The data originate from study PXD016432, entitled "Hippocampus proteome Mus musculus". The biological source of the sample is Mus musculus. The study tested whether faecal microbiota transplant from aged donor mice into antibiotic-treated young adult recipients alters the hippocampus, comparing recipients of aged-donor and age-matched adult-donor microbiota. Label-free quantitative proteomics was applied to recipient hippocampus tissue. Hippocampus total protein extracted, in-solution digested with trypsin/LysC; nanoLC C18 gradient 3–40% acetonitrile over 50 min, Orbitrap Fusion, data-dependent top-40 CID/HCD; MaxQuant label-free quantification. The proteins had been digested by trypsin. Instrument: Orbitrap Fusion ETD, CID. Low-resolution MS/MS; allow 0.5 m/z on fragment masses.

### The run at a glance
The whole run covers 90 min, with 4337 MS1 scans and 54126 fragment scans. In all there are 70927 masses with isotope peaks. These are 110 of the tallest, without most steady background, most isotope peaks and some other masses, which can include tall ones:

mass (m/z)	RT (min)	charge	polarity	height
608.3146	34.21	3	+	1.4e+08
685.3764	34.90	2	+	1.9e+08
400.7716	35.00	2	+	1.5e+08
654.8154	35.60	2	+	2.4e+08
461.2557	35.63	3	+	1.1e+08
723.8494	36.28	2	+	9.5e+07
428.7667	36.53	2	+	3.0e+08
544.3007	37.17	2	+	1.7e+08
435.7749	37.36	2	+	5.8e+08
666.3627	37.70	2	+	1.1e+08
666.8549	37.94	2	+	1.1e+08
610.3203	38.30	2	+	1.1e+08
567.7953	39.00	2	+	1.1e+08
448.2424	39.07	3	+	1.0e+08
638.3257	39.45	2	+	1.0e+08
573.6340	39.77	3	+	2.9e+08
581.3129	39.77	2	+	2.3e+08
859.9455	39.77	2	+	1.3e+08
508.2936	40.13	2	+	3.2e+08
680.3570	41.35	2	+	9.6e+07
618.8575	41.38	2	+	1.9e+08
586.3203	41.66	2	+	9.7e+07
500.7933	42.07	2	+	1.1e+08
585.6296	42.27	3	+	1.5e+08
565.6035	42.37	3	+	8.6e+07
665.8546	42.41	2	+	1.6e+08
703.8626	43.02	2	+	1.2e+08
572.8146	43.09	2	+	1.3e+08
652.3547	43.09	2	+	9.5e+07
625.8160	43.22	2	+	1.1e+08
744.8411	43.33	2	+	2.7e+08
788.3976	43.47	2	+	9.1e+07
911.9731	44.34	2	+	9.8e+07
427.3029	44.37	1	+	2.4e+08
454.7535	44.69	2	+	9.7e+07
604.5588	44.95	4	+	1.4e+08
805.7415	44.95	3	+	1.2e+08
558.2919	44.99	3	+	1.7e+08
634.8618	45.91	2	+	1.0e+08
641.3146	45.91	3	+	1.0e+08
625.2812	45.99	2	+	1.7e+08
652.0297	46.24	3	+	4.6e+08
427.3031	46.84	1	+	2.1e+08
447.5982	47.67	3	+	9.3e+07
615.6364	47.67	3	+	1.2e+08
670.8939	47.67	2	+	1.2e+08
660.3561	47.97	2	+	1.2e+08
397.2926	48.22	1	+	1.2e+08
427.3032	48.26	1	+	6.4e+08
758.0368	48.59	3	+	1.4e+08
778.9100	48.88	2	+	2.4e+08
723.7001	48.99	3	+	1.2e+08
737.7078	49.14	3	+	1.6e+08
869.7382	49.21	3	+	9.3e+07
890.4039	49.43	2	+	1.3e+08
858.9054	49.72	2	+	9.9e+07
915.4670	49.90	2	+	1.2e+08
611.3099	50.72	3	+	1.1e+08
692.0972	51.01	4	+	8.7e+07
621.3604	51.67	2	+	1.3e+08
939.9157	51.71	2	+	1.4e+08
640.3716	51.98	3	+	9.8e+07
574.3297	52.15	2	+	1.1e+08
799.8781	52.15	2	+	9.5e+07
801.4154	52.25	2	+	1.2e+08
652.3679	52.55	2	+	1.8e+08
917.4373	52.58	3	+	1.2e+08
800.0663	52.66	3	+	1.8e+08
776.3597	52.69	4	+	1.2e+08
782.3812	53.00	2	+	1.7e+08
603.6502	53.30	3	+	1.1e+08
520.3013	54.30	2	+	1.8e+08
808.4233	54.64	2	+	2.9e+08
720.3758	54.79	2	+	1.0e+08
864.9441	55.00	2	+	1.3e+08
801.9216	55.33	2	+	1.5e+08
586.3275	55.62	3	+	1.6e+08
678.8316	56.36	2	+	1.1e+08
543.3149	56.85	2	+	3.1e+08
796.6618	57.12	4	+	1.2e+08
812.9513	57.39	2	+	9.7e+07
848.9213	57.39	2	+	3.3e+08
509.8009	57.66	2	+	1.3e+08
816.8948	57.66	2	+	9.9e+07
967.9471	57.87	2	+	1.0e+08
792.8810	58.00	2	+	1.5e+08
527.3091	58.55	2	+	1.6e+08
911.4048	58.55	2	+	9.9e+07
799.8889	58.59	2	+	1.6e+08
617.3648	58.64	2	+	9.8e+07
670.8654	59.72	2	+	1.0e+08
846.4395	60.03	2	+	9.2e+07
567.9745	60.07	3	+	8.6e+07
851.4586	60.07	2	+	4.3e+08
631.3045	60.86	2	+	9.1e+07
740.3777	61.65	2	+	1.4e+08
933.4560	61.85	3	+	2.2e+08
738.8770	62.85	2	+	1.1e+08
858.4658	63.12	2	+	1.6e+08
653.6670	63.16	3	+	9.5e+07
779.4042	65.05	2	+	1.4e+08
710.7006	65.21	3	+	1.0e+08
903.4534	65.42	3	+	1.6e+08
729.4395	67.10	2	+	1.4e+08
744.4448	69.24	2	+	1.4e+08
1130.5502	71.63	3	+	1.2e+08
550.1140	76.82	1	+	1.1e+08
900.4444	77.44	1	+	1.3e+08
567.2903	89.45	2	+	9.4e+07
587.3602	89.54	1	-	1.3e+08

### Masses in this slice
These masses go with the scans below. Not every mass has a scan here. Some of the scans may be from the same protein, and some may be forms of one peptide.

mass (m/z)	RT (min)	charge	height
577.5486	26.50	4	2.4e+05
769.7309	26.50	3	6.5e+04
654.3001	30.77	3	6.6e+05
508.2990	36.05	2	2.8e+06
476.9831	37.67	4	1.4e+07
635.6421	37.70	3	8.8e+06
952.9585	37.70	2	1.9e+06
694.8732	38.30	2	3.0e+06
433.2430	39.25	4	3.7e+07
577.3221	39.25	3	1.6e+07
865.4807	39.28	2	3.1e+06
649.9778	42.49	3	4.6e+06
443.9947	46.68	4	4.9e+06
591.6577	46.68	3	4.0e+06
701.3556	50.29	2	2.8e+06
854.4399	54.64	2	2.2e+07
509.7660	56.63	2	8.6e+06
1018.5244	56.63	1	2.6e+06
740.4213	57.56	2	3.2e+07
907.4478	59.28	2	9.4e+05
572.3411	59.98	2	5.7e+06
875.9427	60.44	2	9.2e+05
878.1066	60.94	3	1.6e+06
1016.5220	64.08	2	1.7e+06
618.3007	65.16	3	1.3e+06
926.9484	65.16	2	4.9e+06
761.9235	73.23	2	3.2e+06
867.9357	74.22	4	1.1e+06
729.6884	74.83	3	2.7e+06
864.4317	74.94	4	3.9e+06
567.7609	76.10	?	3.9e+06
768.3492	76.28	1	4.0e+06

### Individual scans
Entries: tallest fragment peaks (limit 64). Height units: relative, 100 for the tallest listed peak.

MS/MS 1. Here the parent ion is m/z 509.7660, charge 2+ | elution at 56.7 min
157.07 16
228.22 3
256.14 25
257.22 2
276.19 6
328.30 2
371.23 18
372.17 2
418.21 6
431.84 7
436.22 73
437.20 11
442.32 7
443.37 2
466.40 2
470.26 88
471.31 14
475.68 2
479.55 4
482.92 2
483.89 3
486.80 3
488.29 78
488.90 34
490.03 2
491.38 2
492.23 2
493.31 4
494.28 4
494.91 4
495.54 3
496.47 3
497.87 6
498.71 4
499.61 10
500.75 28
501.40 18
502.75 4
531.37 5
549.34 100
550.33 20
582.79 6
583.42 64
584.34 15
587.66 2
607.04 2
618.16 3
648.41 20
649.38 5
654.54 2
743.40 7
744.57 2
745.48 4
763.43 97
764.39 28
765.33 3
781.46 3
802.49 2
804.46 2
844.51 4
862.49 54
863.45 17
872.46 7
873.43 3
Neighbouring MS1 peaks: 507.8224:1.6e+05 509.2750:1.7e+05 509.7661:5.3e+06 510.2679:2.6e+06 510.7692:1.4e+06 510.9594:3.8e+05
Rank 1: [Carbamyl]-LVDVIC[Carbamidomethyl]EK
Est. probability: 90%
Source protein: Ras-related protein Rab-3A (Rab3a, P63011)
Explained peaks: {"157.07": "b1", "228.22": "a2", "256.14": "b2", "276.19": "y2", "371.23": "b3", "372.17": "b3 13C", "418.21": "y3-18", "431.84": "y7^2", "436.22": "y3", "437.20": "y3 13C", "442.32": "a4", "470.26": "b4", "471.31": "b4 13C", "500.75": "precursor-18^2", "531.37": "y4-18", "549.34": "y4", "550.33": "y4 13C", "583.42": "b5", "584.34": "b5 13C", "648.41": "y5", "649.38": "y5 13C", "743.40": "b6", "744.57": "b6 13C", "745.48": "y6-18", "763.43": "y6", "764.39": "y6 13C", "862.49": "y7", "863.45": "y7 13C", "872.46": "b7", "873.43": "b7 13C"}

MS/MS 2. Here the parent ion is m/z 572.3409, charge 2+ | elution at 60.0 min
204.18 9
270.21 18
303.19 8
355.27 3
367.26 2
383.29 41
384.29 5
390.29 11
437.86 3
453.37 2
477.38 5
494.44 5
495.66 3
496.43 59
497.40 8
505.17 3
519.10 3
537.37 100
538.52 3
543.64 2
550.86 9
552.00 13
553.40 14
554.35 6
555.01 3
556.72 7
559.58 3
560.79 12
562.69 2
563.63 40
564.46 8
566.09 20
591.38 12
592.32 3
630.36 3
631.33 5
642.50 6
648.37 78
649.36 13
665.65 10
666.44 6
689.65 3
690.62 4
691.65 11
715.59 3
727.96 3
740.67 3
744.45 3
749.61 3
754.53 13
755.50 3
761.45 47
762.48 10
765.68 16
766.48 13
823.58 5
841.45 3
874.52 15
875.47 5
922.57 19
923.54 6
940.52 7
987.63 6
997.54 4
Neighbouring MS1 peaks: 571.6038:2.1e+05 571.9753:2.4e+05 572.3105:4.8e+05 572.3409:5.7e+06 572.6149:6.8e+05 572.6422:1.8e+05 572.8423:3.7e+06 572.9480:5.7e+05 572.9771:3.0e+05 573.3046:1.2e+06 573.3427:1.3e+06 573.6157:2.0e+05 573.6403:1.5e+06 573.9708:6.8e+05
Rank 1: [Carbamyl]-ILIIGNSSVGK
Est. probability: 45%
Alternative assignments: [Carbamyl]-LLIIGNSSVGK, probability 20%; [Carbamyl]-LLLIGNSSVGK, probability 20%
Mass alone cannot separate the I and L versions.
Source protein: Ras-related protein Rab-3A (Rab3a, P63011) (or a close relative)
Explained peaks (first sequence): {"204.18": "y2", "270.21": "b2", "303.19": "y3", "355.27": "a3", "383.29": "b3", "384.29": "b3 13C", "390.29": "y4", "437.86": "y9^2", "477.38": "y5", "494.44": "y10^2", "496.43": "b4", "497.40": "b4 13C", "553.40": "b5", "554.35": "b5 13C", "563.63": "precursor-18^2", "591.38": "y6", "592.32": "y6 13C", "630.36": "y7-18", "631.33": "y7-17", "648.37": "y7", "649.36": "y7 13C", "744.45": "y8-17", "754.53": "b7", "755.50": "b7 13C", "761.45": "y8", "762.48": "y8 13C", "823.58": "b8-18", "841.45": "b8", "874.52": "y9", "875.47": "y9 13C", "922.57": "b9-18", "940.52": "b9", "987.63": "y10", "997.54": "b10"}

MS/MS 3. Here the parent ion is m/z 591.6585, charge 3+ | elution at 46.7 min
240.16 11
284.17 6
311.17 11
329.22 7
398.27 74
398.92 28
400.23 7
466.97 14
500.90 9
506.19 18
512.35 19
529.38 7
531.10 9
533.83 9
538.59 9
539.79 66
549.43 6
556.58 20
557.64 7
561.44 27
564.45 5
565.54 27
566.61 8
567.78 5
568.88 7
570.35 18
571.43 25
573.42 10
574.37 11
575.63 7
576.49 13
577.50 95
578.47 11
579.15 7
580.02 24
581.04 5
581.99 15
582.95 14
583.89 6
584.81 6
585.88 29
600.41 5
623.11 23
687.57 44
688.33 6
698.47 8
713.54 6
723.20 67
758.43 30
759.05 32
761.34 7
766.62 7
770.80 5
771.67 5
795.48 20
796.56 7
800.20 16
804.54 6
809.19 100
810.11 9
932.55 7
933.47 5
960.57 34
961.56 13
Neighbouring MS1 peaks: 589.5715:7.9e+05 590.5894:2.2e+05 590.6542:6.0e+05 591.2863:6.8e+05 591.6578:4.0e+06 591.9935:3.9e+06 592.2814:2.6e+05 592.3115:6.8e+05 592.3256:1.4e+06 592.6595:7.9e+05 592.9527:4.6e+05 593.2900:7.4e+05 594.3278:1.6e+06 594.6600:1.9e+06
Rank 1: [Carbamyl]-ITAAEALKHPWISHR
Est. probability: 85%
Source protein: Calcium/calmodulin-dependent protein kinase type II subunit alpha (Camk2a, P11798)
Explained peaks: {"240.16": "b2-18", "311.17": "b3-18", "329.22": "b3", "398.27": "y6^2", "400.23": "b4", "466.97": "y7^2", "506.19": "y13^3", "512.35": "y4", "531.10": "y8^2", "533.83": "b14^3 or y14-18^3", "538.59": "b10^2", "539.79": "y14^3", "585.88": "precursor-18^3", "600.41": "b6", "687.57": "y11^2", "698.47": "y5", "713.54": "b7", "723.20": "y12^2", "758.43": "y13^2", "795.48": "y6", "796.56": "y6 13C", "800.20": "b14^2 or y14-18^2", "809.19": "y14^2", "932.55": "y7", "933.47": "y7 13C", "960.57": "b9-18", "961.56": "b9-18 13C"}

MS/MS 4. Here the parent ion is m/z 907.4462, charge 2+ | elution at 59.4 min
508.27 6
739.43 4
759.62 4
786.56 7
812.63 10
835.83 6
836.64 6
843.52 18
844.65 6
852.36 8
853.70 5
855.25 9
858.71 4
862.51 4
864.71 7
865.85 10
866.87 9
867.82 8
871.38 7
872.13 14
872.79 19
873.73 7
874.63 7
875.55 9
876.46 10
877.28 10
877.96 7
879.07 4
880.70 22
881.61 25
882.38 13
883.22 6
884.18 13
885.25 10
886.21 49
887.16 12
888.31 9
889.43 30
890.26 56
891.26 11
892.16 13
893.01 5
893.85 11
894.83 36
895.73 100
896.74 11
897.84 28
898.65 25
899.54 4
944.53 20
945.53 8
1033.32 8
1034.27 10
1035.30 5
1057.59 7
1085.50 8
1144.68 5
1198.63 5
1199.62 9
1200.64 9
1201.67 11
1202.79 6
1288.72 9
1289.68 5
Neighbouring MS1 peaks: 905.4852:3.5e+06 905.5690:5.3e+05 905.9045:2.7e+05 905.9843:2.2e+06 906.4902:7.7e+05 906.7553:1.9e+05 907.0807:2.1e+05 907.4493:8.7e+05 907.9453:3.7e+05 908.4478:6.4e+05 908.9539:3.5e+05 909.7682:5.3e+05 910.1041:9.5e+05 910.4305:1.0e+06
Rank 1: [Carbamyl]-FSTFSGSITGPLYTHR
Est. probability: 35%
Source protein: Neurofilament medium polypeptide (Nefm, P08553), if the peptide is right
Explained peaks: {"508.27": "b4-18", "739.43": "b7-18", "786.56": "y6", "812.63": "y15^2", "843.52": "y7", "844.65": "y7 13C", "852.36": "b8-18", "944.53": "y8", "945.53": "y8 13C", "1057.59": "y9", "1144.68": "y10", "1201.67": "y11", "1202.79": "y11 13C", "1288.72": "y12", "1289.68": "y12 13C"}

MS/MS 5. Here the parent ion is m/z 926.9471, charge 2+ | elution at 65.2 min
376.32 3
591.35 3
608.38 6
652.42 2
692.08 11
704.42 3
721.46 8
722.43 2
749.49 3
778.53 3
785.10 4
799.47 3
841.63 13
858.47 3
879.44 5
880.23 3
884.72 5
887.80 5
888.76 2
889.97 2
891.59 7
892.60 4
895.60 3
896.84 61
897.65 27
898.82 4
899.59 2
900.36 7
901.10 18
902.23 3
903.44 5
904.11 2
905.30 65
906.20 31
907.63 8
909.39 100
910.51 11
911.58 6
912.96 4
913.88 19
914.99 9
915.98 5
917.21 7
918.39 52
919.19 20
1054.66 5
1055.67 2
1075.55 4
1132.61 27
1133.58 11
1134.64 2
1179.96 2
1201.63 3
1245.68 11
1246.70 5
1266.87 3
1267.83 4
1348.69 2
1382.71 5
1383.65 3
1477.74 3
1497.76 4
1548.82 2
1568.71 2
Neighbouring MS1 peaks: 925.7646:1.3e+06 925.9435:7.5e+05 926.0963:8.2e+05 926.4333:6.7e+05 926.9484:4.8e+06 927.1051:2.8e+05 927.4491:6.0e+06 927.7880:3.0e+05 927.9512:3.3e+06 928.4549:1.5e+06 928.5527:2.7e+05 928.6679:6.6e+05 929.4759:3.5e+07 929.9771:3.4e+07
Rank 1: [Carbamyl]-QLADHLGFEFFEASAK
Est. probability: 90%
Source protein: Ras-related protein Rab-3A (Rab3a, P63011)
Explained peaks: {"376.32": "y4", "591.35": "b5-17", "608.38": "b5", "652.42": "y6", "692.08": "y12^2", "704.42": "b6-17", "721.46": "b6", "722.43": "b6 13C", "749.49": "y13^2", "778.53": "b7", "785.10": "y14^2", "799.47": "y7", "841.63": "y15^2", "907.63": "b8-18", "918.39": "precursor-18^2", "1054.66": "b9", "1055.67": "b9 13C", "1075.55": "y9", "1132.61": "y10", "1133.58": "y10 13C", "1201.63": "b10", "1245.68": "y11", "1246.70": "y11 13C", "1348.69": "b11", "1382.71": "y12", "1383.65": "y12 13C", "1477.74": "b12", "1497.76": "y13", "1548.82": "b13", "1568.71": "y14"}

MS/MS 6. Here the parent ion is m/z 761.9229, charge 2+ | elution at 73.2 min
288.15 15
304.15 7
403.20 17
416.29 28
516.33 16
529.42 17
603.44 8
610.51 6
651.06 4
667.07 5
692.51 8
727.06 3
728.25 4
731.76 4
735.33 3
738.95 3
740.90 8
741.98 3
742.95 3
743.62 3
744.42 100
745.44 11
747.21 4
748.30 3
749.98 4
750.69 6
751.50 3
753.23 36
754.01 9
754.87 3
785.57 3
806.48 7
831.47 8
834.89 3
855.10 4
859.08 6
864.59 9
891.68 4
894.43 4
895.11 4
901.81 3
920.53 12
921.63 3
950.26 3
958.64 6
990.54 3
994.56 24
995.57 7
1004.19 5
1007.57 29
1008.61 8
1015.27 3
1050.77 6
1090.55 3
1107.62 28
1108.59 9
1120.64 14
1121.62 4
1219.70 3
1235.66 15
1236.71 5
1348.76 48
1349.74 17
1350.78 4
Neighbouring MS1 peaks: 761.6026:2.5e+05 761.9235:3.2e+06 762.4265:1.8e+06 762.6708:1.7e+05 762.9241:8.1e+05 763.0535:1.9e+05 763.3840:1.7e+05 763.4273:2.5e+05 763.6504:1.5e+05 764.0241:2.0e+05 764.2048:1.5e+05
Rank 1: [Carbamyl]-FIVLSNNYLQIR
Est. probability: 90%
Source protein: Neural cell adhesion molecule 1 (Ncam1, P13595)
Explained peaks: {"288.15": "y2", "304.15": "b2", "403.20": "b3", "416.29": "y3", "516.33": "b4", "529.42": "y4", "603.44": "b5", "610.51": "y10^2", "667.07": "y11^2", "692.51": "y5", "753.23": "precursor-18^2", "806.48": "y6", "831.47": "b7", "920.53": "y7", "921.63": "y7 13C", "990.54": "y8-17", "994.56": "b8", "995.57": "b8 13C", "1007.57": "y8", "1008.61": "y8 13C", "1090.55": "b9-17", "1107.62": "b9", "1108.59": "b9 13C", "1120.64": "y9", "1121.62": "y9 13C", "1219.70": "y10", "1235.66": "b10", "1236.71": "b10 13C", "1348.76": "b11", "1349.74": "b11 13C"}

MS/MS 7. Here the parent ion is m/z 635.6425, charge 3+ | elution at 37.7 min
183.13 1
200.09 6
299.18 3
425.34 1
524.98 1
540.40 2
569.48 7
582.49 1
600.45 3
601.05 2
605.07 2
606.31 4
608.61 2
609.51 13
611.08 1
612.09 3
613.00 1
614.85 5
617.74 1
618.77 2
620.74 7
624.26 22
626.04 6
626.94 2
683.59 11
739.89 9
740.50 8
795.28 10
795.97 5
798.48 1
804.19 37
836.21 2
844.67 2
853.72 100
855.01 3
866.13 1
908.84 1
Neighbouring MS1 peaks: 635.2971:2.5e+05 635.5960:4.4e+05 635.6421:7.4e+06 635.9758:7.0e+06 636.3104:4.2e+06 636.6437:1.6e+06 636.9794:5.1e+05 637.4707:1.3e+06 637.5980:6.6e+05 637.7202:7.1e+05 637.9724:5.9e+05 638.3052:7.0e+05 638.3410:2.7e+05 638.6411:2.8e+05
Rank 1: AQVQLDSDHLEEDIHR
Est. probability: 99%
Source protein: Neurofilament medium polypeptide (Nefm, P08553)
Explained peaks: {"200.09": "b2", "299.18": "b3", "569.48": "y14^3", "612.09": "y15^3", "618.77": "b11^2", "626.04": "y10^2", "683.59": "y11^2 or b12^2", "739.89": "y12^2", "795.28": "y13-18^2 or y13-17^2", "804.19": "y13^2", "844.67": "y14-18^2", "853.72": "y14^2"}

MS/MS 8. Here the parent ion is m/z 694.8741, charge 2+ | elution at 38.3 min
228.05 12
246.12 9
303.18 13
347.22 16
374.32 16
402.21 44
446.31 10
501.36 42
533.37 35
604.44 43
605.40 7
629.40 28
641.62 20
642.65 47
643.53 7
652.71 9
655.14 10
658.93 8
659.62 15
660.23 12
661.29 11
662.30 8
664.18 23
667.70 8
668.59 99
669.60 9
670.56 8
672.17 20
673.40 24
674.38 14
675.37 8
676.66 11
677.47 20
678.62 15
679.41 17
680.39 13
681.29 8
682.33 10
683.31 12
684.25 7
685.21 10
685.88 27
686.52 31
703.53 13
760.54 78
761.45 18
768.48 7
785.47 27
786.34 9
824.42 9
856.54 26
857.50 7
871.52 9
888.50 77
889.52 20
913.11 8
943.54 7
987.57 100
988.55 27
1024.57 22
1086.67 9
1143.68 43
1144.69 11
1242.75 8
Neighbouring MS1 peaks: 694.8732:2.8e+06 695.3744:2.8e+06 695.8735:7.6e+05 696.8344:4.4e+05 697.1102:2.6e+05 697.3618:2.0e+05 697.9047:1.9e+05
Rank 1: KDSAPQTQSSIVK
Est. probability: 98%
Source protein: Unc-13 homolog B (Unc13b, A0A140LJ69)
Explained peaks: {"246.12": "y2", "303.18": "a3", "374.32": "a4", "402.21": "b4", "446.31": "y4", "533.37": "y5", "685.88": "precursor-18^2", "856.54": "b8", "857.50": "b8 13C", "943.54": "b9", "987.57": "y9", "988.55": "y9 13C", "1143.68": "b11", "1144.69": "b11 13C"}

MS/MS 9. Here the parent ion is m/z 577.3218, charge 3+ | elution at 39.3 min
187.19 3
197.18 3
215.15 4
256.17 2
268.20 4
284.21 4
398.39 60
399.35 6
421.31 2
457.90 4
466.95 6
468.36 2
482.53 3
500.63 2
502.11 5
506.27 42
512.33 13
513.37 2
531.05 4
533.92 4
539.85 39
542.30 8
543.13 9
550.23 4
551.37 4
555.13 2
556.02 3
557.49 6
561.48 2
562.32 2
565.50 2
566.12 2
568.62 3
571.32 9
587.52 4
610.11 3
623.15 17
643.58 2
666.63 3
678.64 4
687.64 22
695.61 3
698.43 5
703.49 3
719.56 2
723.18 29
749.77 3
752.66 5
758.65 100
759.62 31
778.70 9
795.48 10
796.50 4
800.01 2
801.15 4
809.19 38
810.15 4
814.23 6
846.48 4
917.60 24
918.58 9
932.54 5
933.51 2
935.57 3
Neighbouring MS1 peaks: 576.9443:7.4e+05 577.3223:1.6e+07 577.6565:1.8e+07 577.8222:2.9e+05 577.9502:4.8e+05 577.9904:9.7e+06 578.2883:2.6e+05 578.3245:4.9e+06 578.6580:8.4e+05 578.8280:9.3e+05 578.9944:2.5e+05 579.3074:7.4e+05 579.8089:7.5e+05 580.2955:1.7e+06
Relative to scan 3, the neutral mass is about 43.01 Da lighter. Shared peaks include that scan's y7, y7^2, y11^2, y12^2, y13^2, y13^3, y14^2 and y14^3. Moved by the same mass: scan 3's b6 to 557.49.
Rank 1: ITAAEALKHPWISHR
Est. probability: 99%
Source protein: Calcium/calmodulin-dependent protein kinase type II subunit alpha (Camk2a, P11798)
Explained peaks: {"187.19": "a2", "197.18": "b2-18", "215.15": "b2", "268.20": "b3-18", "398.39": "y6^2", "466.95": "y7^2", "506.27": "y13^3", "512.33": "y4", "513.37": "y4 13C", "539.85": "y14^3", "557.49": "b6", "571.32": "precursor-18^3", "587.52": "y9^2", "623.15": "y10^2", "666.63": "b12^2", "687.64": "y11^2", "698.43": "y5", "723.18": "y12^2", "758.65": "y13^2", "778.70": "b14^2", "795.48": "y6", "796.50": "y6 13C", "809.19": "y14^2", "917.60": "b9-18", "918.58": "b9-18 13C", "932.54": "y7", "933.51": "y7 13C", "935.57": "b9"}

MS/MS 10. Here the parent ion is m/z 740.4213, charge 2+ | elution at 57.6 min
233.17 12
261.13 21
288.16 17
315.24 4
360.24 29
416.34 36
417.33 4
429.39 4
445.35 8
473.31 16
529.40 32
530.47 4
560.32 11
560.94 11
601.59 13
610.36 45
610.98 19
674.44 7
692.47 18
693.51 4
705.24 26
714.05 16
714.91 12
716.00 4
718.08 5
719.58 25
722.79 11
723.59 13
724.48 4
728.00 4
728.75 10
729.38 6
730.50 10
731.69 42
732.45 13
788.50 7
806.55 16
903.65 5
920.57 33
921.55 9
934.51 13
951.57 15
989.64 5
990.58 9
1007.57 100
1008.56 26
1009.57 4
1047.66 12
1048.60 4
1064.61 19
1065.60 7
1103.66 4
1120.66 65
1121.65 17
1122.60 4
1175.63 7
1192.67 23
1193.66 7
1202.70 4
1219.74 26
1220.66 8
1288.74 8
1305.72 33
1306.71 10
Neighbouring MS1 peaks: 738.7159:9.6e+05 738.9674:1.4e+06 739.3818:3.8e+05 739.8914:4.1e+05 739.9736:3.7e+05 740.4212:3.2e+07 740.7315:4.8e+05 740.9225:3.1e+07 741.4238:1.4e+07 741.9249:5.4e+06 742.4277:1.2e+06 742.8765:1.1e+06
Against scan 6, this peptide measures about 43.00 Da lighter. Shared peaks include scan 6's y4, y5, y6, y7, y8, y9, y10 and y10^2. Moved by the same mass: that scan's b2 to 261.13, b3 to 360.24, b4 to 473.31, b5 to 560.32, b7 to 788.50.
Rank 1: FIVLSNNYLQIR
Est. probability: 99%
Source protein: Neural cell adhesion molecule 1 (Ncam1, P13595)
Explained peaks: {"233.17": "a2", "261.13": "b2", "288.16": "y2", "360.24": "b3", "416.34": "y3", "417.33": "y3 13C", "445.35": "a4", "473.31": "b4", "529.40": "y4", "530.47": "y4 13C", "560.32": "b5", "560.94": "y9^2", "610.36": "y10^2", "692.47": "y5", "693.51": "y5 13C", "731.69": "precursor-18^2", "788.50": "b7", "806.55": "y6", "903.65": "y7-17", "920.57": "y7", "921.55": "y7 13C", "934.51": "b8-17", "951.57": "b8", "989.64": "y8-18", "990.58": "y8-17", "1007.57": "y8", "1008.56": "y8 13C", "1047.66": "b9-17", "1048.60": "b9-17 13C", "1064.61": "b9", "1065.60": "b9 13C", "1103.66": "y9-17", "1120.66": "y9", "1121.65": "y9 13C", "1175.63": "b10-17", "1192.67": "b10", "1193.66": "b10 13C", "1202.70": "y10-17", "1219.74": "y10", "1220.66": "y10 13C", "1288.74": "b11-17", "1305.72": "b11", "1306.71": "b11 13C"}

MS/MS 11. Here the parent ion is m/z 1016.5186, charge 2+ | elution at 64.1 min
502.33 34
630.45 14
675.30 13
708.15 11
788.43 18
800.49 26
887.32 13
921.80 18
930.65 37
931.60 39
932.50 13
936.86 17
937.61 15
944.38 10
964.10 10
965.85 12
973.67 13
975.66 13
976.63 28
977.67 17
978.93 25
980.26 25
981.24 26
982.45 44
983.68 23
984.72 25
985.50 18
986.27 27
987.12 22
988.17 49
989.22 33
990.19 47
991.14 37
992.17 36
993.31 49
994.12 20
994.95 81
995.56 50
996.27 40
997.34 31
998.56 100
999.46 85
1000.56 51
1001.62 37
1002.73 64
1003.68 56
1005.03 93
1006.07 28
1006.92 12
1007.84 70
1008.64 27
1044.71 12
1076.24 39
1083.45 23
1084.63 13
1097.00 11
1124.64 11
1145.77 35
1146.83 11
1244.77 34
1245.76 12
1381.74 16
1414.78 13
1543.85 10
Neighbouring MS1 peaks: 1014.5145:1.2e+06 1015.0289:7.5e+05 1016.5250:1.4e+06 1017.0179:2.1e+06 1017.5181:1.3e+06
Rank 1: [Carbamyl]-EANMEGIVTIMGLKPETR
Est. probability: 85%
Source protein: Neural cell adhesion molecule 1 (Ncam1, P13595)
Explained peaks: {"502.33": "y4", "630.45": "y5", "675.30": "b6", "708.15": "y13^2", "788.43": "b7", "800.49": "y7", "887.32": "b8", "930.65": "y17^2", "931.60": "y8", "932.50": "y8 13C", "1007.84": "precursor-18^2", "1044.71": "y9", "1145.77": "y10", "1146.83": "y10 13C", "1244.77": "y11", "1245.76": "y11 13C", "1414.78": "y13", "1543.85": "y14"}

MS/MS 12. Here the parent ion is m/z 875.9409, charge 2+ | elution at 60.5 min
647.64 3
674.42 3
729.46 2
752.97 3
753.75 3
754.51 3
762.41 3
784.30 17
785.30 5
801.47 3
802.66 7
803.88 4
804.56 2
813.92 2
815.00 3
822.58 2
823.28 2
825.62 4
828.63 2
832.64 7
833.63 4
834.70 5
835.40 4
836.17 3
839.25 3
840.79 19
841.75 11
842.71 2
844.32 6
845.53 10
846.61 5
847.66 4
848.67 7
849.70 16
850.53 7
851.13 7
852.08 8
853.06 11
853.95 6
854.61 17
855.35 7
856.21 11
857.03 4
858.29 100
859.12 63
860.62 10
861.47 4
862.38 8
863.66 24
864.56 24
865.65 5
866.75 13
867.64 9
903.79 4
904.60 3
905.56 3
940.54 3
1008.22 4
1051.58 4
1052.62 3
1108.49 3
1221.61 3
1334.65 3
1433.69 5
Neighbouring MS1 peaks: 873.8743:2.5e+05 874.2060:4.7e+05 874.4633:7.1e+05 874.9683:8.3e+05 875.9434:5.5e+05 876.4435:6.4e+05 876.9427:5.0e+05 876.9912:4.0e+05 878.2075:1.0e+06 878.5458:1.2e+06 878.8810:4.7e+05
Rank 1: MSRQSTITFHSGSRR
Est. probability: 15%
Alternative assignments: [Carbamyl]-TYSWDNAQVLLVGNK, probability 15%; [Carbamyl]-TYSWDNAQVILVGNK, probability 5%
Explained peaks (first sequence): {"674.42": "b6-17", "804.56": "b7", "866.75": "precursor-18^2", "905.56": "b8"}

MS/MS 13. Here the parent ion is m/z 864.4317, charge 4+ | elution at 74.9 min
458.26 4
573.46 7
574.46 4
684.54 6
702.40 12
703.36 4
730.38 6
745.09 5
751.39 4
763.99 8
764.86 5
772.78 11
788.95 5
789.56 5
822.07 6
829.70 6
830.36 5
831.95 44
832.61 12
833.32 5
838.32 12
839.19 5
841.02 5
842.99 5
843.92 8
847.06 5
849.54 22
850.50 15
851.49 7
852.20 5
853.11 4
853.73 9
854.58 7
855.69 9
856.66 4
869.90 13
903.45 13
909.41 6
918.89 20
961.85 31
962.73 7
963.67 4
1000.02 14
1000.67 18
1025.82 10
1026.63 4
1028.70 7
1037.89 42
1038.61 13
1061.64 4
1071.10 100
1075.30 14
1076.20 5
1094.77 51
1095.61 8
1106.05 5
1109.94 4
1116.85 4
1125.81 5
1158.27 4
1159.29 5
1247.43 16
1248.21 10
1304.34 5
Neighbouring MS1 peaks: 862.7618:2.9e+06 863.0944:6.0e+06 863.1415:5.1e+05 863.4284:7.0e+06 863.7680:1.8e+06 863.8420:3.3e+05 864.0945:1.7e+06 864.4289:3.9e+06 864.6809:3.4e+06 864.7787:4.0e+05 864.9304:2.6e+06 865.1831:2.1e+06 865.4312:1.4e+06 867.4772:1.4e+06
Rank 1: no peptide assigned

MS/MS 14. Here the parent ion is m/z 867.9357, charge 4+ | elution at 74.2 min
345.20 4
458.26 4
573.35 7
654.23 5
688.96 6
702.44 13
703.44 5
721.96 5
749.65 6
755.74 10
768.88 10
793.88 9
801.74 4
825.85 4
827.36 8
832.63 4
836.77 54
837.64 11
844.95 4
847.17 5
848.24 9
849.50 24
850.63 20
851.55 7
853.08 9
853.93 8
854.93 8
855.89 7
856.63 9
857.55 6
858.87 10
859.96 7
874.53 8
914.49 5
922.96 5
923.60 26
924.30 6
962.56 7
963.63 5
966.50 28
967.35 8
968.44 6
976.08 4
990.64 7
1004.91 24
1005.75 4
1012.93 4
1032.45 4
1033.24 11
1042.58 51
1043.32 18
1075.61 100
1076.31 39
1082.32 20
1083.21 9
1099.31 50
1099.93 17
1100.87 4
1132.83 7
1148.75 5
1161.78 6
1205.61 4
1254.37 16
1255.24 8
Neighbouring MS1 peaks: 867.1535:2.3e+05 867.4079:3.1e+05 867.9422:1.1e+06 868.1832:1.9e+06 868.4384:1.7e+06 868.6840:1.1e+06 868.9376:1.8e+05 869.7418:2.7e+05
Rank 1: [Carbamidomethyl]-LHDSISEEGHHYLIFDLVTGGELFEDIVAR
Est. probability: 30%
Alternative assignments: LH[Carbamidomethyl]DSISEEGHHYLIFDLVTGGELFEDIVAR, probability 10%; LHDSISEEGHH[Carbamidomethyl]YLIFDLVTGGELFEDIVAR, probability 10%; LHDSISEEGH[Carbamidomethyl]HYLIFDLVTGGELFEDIVAR, probability 10%
Positional isomers that this scan does not fully resolve.
Source protein: Calcium/calmodulin-dependent protein kinase type II subunit alpha (Camk2a, P11798), if the peptide is right
Explained peaks (first sequence): {"345.20": "y3", "458.26": "y4", "573.35": "y5", "702.44": "y6", "755.74": "b19^3", "836.77": "b22^3", "844.95": "b14^2", "849.50": "y7", "962.56": "y8", "963.63": "y8 13C", "966.50": "b25^3", "976.08": "b16^2", "1004.91": "b26^3", "1032.45": "b17^2", "1042.58": "b27^3", "1075.61": "b28^3", "1082.32": "b18^2", "1099.31": "b29^3", "1132.83": "b19^2", "1148.75": "y10", "1205.61": "y11", "1254.37": "b22^2"}

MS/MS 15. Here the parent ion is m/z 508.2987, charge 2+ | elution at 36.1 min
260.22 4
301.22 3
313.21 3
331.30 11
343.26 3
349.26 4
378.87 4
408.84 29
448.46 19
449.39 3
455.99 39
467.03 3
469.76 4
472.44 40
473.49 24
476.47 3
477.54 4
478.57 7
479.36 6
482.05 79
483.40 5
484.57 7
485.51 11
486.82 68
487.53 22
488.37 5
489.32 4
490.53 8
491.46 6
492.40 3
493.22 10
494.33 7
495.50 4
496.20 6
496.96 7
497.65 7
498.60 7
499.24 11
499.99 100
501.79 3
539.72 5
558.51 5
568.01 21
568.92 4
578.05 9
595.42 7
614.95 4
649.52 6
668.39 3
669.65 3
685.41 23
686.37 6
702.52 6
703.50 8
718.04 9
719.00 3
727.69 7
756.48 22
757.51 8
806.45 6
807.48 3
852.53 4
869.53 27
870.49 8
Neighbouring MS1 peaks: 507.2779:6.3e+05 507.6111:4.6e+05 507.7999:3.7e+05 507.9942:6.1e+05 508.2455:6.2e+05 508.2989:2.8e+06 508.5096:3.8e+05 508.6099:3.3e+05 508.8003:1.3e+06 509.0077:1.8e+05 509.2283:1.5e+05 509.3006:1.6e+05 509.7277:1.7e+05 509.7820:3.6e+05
Rank 1: [Carbamyl]-RITAAEALK
Est. probability: 45%
Alternative assignments: AVSARAEAIK, probability 5%
Different peptides fit this precursor.
Source protein: Calcium/calmodulin-dependent protein kinase type II subunit alpha (Camk2a, P11798), if the peptide is right
Explained peaks (first sequence): {"260.22": "y2", "331.30": "y3", "408.84": "y8^2", "499.24": "precursor-18^2", "668.39": "b6-17", "685.41": "b6", "703.50": "y7", "756.48": "b7", "757.51": "b7 13C", "852.53": "b8-17", "869.53": "b8", "870.49": "b8 13C"}

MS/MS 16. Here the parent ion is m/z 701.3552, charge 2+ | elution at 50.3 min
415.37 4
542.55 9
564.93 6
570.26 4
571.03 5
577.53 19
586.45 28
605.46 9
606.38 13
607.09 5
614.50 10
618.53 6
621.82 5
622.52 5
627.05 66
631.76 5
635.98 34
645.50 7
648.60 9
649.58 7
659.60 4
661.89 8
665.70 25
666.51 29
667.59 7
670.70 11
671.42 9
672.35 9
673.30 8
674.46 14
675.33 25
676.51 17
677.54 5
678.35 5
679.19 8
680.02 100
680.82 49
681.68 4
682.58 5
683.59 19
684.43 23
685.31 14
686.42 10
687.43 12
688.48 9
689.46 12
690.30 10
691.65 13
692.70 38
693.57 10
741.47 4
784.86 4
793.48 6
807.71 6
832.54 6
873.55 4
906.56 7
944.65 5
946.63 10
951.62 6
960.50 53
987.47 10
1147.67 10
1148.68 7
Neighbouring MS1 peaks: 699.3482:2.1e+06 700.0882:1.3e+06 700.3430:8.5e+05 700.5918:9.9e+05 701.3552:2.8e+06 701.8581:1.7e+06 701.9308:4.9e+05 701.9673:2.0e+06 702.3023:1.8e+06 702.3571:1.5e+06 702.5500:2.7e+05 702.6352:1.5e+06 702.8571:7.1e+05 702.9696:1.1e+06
Rank 1: [Carbamyl]-FAGHNFRNPSVL
Est. probability: 85%
Source protein: Gamma-enolase (Eno2, P17183)
Explained peaks: {"415.37": "y4", "570.26": "b5", "571.03": "y10^2", "586.45": "b10^2", "606.38": "y11^2", "635.98": "b11^2", "692.70": "precursor-18^2", "832.54": "y7", "873.55": "b7", "946.63": "y8", "987.47": "b8"}

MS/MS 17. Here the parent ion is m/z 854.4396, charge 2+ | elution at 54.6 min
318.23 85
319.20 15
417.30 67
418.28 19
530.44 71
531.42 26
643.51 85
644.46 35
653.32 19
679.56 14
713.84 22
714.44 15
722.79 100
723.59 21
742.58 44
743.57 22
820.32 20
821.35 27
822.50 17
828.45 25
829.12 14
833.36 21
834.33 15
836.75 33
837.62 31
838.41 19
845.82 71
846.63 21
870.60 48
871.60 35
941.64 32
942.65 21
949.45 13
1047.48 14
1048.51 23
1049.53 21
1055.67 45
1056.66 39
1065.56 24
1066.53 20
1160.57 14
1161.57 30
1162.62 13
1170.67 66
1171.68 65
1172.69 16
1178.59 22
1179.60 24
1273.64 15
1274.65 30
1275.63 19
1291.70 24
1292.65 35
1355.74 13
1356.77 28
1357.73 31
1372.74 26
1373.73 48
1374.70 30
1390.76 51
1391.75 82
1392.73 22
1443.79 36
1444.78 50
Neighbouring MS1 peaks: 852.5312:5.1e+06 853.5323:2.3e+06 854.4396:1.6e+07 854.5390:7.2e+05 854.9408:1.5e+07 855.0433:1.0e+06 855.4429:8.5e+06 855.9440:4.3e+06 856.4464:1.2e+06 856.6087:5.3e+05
Rank 1: TYSWDNAQVLLVGNK
Est. probability: 65%
Alternative assignments: TYSWDNAQVILVGNK, probability 35%
Mass alone cannot separate the I and L versions.
Source protein: Ras-related protein Rab-3A (Rab3a, P63011) (or a close relative)
Explained peaks (first sequence): {"318.23": "y3", "417.30": "y4", "418.28": "y4 13C", "530.44": "y5", "531.42": "y5 13C", "643.51": "y6", "644.46": "y6 13C", "653.32": "b5", "742.58": "y7", "743.57": "y7 13C", "820.32": "b7-18", "821.35": "b7-17", "822.50": "b7-17 13C", "838.41": "b7", "845.82": "precursor-18^2", "870.60": "y8", "941.64": "y9", "942.65": "y9 13C", "949.45": "b8-17", "1047.48": "b9-18", "1048.51": "b9-17", "1055.67": "y10", "1065.56": "b9", "1066.53": "b9 13C", "1160.57": "b10-18", "1161.57": "b10-17", "1162.62": "b10-17 13C", "1170.67": "y11", "1178.59": "b10", "1273.64": "b11-18", "1274.65": "b11-17", "1275.63": "b11-17 13C", "1291.70": "b11", "1356.77": "y12", "1372.74": "b12-18", "1373.73": "b12-17", "1374.70": "b12-17 13C", "1390.76": "b12", "1443.79": "y13"}

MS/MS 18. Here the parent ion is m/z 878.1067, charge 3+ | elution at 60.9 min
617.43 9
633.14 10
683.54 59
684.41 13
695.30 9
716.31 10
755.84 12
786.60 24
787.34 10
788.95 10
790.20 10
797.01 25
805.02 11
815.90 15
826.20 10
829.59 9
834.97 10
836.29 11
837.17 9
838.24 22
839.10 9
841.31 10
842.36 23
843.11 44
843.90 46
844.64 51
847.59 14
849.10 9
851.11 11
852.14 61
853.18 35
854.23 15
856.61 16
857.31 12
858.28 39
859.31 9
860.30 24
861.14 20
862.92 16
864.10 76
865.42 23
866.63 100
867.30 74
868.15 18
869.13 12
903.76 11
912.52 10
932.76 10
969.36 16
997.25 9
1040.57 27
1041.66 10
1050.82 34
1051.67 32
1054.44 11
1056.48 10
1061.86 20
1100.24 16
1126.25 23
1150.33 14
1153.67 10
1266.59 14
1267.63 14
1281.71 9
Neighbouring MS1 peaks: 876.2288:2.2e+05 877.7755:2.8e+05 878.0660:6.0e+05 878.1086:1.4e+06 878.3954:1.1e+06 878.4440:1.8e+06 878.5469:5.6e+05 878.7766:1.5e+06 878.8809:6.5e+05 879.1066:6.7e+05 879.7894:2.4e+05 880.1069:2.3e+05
Rank 1: [Carbamyl]-SNHEEEVADLLAQIQASHITVER
Est. probability: 65%
Source protein: Neurofilament medium polypeptide (Nefm, P08553), if the peptide is right
Explained peaks: {"617.43": "y5", "790.20": "y14^2", "797.01": "b14^2 or y21^3", "841.31": "y7", "847.59": "y15^2", "852.14": "b15-18^2", "912.52": "y8", "932.76": "y17^2", "997.25": "y18^2", "1040.57": "y9", "1041.66": "y9 13C", "1054.44": "b9", "1061.86": "y19^2", "1126.25": "y20^2", "1153.67": "y10", "1281.71": "y11"}

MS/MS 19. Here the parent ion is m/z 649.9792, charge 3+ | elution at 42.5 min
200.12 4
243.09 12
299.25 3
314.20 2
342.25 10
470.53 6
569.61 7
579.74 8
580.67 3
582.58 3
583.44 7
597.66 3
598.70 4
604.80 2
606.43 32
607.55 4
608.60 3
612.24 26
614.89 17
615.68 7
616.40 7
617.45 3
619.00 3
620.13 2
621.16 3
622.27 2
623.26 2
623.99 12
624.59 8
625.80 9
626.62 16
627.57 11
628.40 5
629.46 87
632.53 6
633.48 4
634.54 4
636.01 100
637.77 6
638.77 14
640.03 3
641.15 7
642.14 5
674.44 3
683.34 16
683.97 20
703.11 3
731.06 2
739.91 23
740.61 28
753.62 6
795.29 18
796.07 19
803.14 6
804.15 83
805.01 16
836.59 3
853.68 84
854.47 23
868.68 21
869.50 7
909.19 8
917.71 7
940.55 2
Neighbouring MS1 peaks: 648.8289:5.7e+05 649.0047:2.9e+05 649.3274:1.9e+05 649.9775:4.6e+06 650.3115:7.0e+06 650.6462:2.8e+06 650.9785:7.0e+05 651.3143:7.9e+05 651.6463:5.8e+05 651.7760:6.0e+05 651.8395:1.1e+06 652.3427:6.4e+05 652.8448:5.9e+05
Against scan 7, the neutral mass is about 43.01 Da heavier. The peaks in common include scan 7's y10^2, y12^2, y13^2, y14^2 and y15^3. Shifted by that mass: that scan's b2 to 243.09, b3 to 342.25.
Rank 1: [Carbamyl]-AQVQLDSDHLEEDIHR
Est. probability: 85%
Source protein: Neurofilament medium polypeptide (Nefm, P08553)
Explained peaks: {"243.09": "b2", "314.20": "a3", "342.25": "b3", "583.44": "b5", "612.24": "y15^3", "625.80": "y10^2", "683.34": "y11^2", "739.91": "y12^2", "804.15": "y13^2", "853.68": "y14^2"}

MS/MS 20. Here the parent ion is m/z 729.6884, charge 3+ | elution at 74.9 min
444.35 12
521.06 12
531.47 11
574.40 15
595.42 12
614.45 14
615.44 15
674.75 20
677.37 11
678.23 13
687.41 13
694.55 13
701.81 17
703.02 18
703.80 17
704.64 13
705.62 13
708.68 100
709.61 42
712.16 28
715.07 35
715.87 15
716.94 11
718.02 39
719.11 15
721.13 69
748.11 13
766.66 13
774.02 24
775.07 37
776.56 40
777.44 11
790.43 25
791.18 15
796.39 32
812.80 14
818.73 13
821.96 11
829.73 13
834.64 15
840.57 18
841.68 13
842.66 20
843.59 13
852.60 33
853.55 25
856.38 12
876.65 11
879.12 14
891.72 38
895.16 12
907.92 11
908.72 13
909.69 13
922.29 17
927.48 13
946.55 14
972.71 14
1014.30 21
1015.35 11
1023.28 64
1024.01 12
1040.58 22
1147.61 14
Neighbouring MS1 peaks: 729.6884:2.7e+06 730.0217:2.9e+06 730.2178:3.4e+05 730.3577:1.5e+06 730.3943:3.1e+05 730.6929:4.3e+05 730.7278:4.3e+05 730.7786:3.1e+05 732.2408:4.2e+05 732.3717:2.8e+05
Rank 1: [Carbamyl]-VTEQLIEAISNGDFESYTK
Est. probability: 80%
Source protein: Calcium/calmodulin-dependent protein kinase type II subunit alpha (Camk2a, P11798), if the peptide is right
Explained peaks: {"521.06": "b9^2", "574.40": "y10^2", "614.45": "b5", "856.38": "b7", "907.92": "y16^2", "927.48": "b8", "946.55": "y8", "972.71": "y17^2", "1023.28": "y18^2", "1040.58": "b9", "1147.61": "y10"}

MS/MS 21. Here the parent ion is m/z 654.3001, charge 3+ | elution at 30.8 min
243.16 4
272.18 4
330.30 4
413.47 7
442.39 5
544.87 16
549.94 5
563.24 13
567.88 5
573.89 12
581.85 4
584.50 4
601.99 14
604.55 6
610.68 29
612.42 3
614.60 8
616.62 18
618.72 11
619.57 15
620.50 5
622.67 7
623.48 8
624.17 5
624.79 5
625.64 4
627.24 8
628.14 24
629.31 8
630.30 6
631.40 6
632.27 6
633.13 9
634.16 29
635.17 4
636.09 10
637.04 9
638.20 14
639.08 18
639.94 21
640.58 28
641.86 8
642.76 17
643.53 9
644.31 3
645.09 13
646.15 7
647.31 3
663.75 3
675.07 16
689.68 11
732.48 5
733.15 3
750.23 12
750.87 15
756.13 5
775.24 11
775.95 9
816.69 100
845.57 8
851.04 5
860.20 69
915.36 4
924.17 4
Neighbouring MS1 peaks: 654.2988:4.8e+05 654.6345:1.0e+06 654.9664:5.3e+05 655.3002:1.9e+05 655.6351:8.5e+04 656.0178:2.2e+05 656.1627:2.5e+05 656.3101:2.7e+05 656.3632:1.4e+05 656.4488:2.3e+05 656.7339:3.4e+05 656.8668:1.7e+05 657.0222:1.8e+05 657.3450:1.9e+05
Rank 1: unassigned

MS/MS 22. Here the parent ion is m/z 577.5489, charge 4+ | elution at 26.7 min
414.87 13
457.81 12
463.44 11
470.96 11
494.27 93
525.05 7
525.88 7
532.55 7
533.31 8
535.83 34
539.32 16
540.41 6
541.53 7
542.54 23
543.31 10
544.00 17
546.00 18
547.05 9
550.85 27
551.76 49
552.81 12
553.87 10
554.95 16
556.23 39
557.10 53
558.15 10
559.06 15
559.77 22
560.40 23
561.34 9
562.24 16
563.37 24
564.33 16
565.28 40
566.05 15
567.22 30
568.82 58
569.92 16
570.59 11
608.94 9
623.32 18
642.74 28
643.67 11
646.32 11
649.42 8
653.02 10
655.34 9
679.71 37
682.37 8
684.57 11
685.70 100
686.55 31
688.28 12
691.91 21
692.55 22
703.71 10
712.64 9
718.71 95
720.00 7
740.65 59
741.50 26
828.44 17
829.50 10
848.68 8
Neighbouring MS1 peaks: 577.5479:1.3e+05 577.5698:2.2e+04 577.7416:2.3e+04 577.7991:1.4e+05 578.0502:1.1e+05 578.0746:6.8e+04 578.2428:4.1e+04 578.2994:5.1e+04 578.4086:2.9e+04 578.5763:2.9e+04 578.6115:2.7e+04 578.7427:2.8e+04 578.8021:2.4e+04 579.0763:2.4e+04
Rank 1: GPVETKSEPPESEAKPAPTEVK
Est. probability: 99%
Source protein: Neural cell adhesion molecule 1 (Ncam1, P13595)
Explained peaks: {"414.87": "b8^2", "463.44": "b9^2", "494.27": "y14^3", "682.37": "b7-17", "684.57": "b13^2", "685.70": "y19^3", "691.91": "y13^2", "718.71": "y20^3", "720.00": "b14^2", "740.65": "y14^2", "828.44": "b8", "829.50": "b8 13C", "848.68": "y16^2"}

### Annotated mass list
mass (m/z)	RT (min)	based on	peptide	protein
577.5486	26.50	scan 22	GPVETKSEPPESEAKPAPTEVK	Ncam1
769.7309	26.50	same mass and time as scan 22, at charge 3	GPVETKSEPPESEAKPAPTEVK	Ncam1
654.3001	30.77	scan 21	unknown	-
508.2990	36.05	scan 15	[Carbamyl]-RITAAEALK (only a guess)	Camk2a, if the peptide is right
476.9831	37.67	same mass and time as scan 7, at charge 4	AQVQLDSDHLEEDIHR	Nefm
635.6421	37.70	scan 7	AQVQLDSDHLEEDIHR	Nefm
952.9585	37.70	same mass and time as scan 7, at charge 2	AQVQLDSDHLEEDIHR	Nefm
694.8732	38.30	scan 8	KDSAPQTQSSIVK	Unc13b
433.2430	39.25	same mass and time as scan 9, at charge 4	ITAAEALKHPWISHR	Camk2a
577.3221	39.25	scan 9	ITAAEALKHPWISHR	Camk2a
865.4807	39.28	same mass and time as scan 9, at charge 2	ITAAEALKHPWISHR	Camk2a
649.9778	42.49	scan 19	[Carbamyl]-AQVQLDSDHLEEDIHR	Nefm
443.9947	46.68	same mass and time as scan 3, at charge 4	[Carbamyl]-ITAAEALKHPWISHR	Camk2a
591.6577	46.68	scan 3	[Carbamyl]-ITAAEALKHPWISHR	Camk2a
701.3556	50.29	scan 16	[Carbamyl]-FAGHNFRNPSVL	Eno2
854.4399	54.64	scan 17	TYSWDNAQVLLVGNK (I or L uncertain)	Rab3a (or a close relative)
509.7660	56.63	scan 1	[Carbamyl]-LVDVIC[Carbamidomethyl]EK	Rab3a
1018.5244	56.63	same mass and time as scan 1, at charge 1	[Carbamyl]-LVDVIC[Carbamidomethyl]EK	Rab3a
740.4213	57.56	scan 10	FIVLSNNYLQIR	Ncam1
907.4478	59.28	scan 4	[Carbamyl]-FSTFSGSITGPLYTHR (only a guess)	Nefm, if the peptide is right
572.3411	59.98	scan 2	[Carbamyl]-ILIIGNSSVGK (I or L uncertain)	Rab3a (or a close relative)
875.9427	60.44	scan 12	MSRQSTITFHSGSRR (only a guess)	-
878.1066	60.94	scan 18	[Carbamyl]-SNHEEEVADLLAQIQASHITVER (uncertain)	Nefm, if the peptide is right
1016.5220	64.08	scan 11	[Carbamyl]-EANMEGIVTIMGLKPETR	Ncam1
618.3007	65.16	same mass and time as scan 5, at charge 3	[Carbamyl]-QLADHLGFEFFEASAK	Rab3a
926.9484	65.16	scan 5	[Carbamyl]-QLADHLGFEFFEASAK	Rab3a
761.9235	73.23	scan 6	[Carbamyl]-FIVLSNNYLQIR	Ncam1
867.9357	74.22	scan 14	[Carbamidomethyl]-LHDSISEEGHHYLIFDLVTGGELFEDIVAR (only a guess)	Camk2a, if the peptide is right
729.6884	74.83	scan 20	[Carbamyl]-VTEQLIEAISNGDFESYTK (uncertain)	Camk2a, if the peptide is right
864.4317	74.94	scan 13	unknown	-
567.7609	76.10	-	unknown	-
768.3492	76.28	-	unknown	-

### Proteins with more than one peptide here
- Scans 1, 2, 5 and 17: 4 peptides of Ras-related protein Rab-3A (Rab3a, P63011). These scans cover residues 25-35, 122-136, 152-167 and 179-186 of its 220 residues. 2 of the peptides could also come from a close relative.
- Scans 6, 10, 11 and 22: 3 peptides of Neural cell adhesion molecule 1 (Ncam1, P13595). These scans cover residues 166-177, 555-572 and 1078-1099 of its 1115 residues.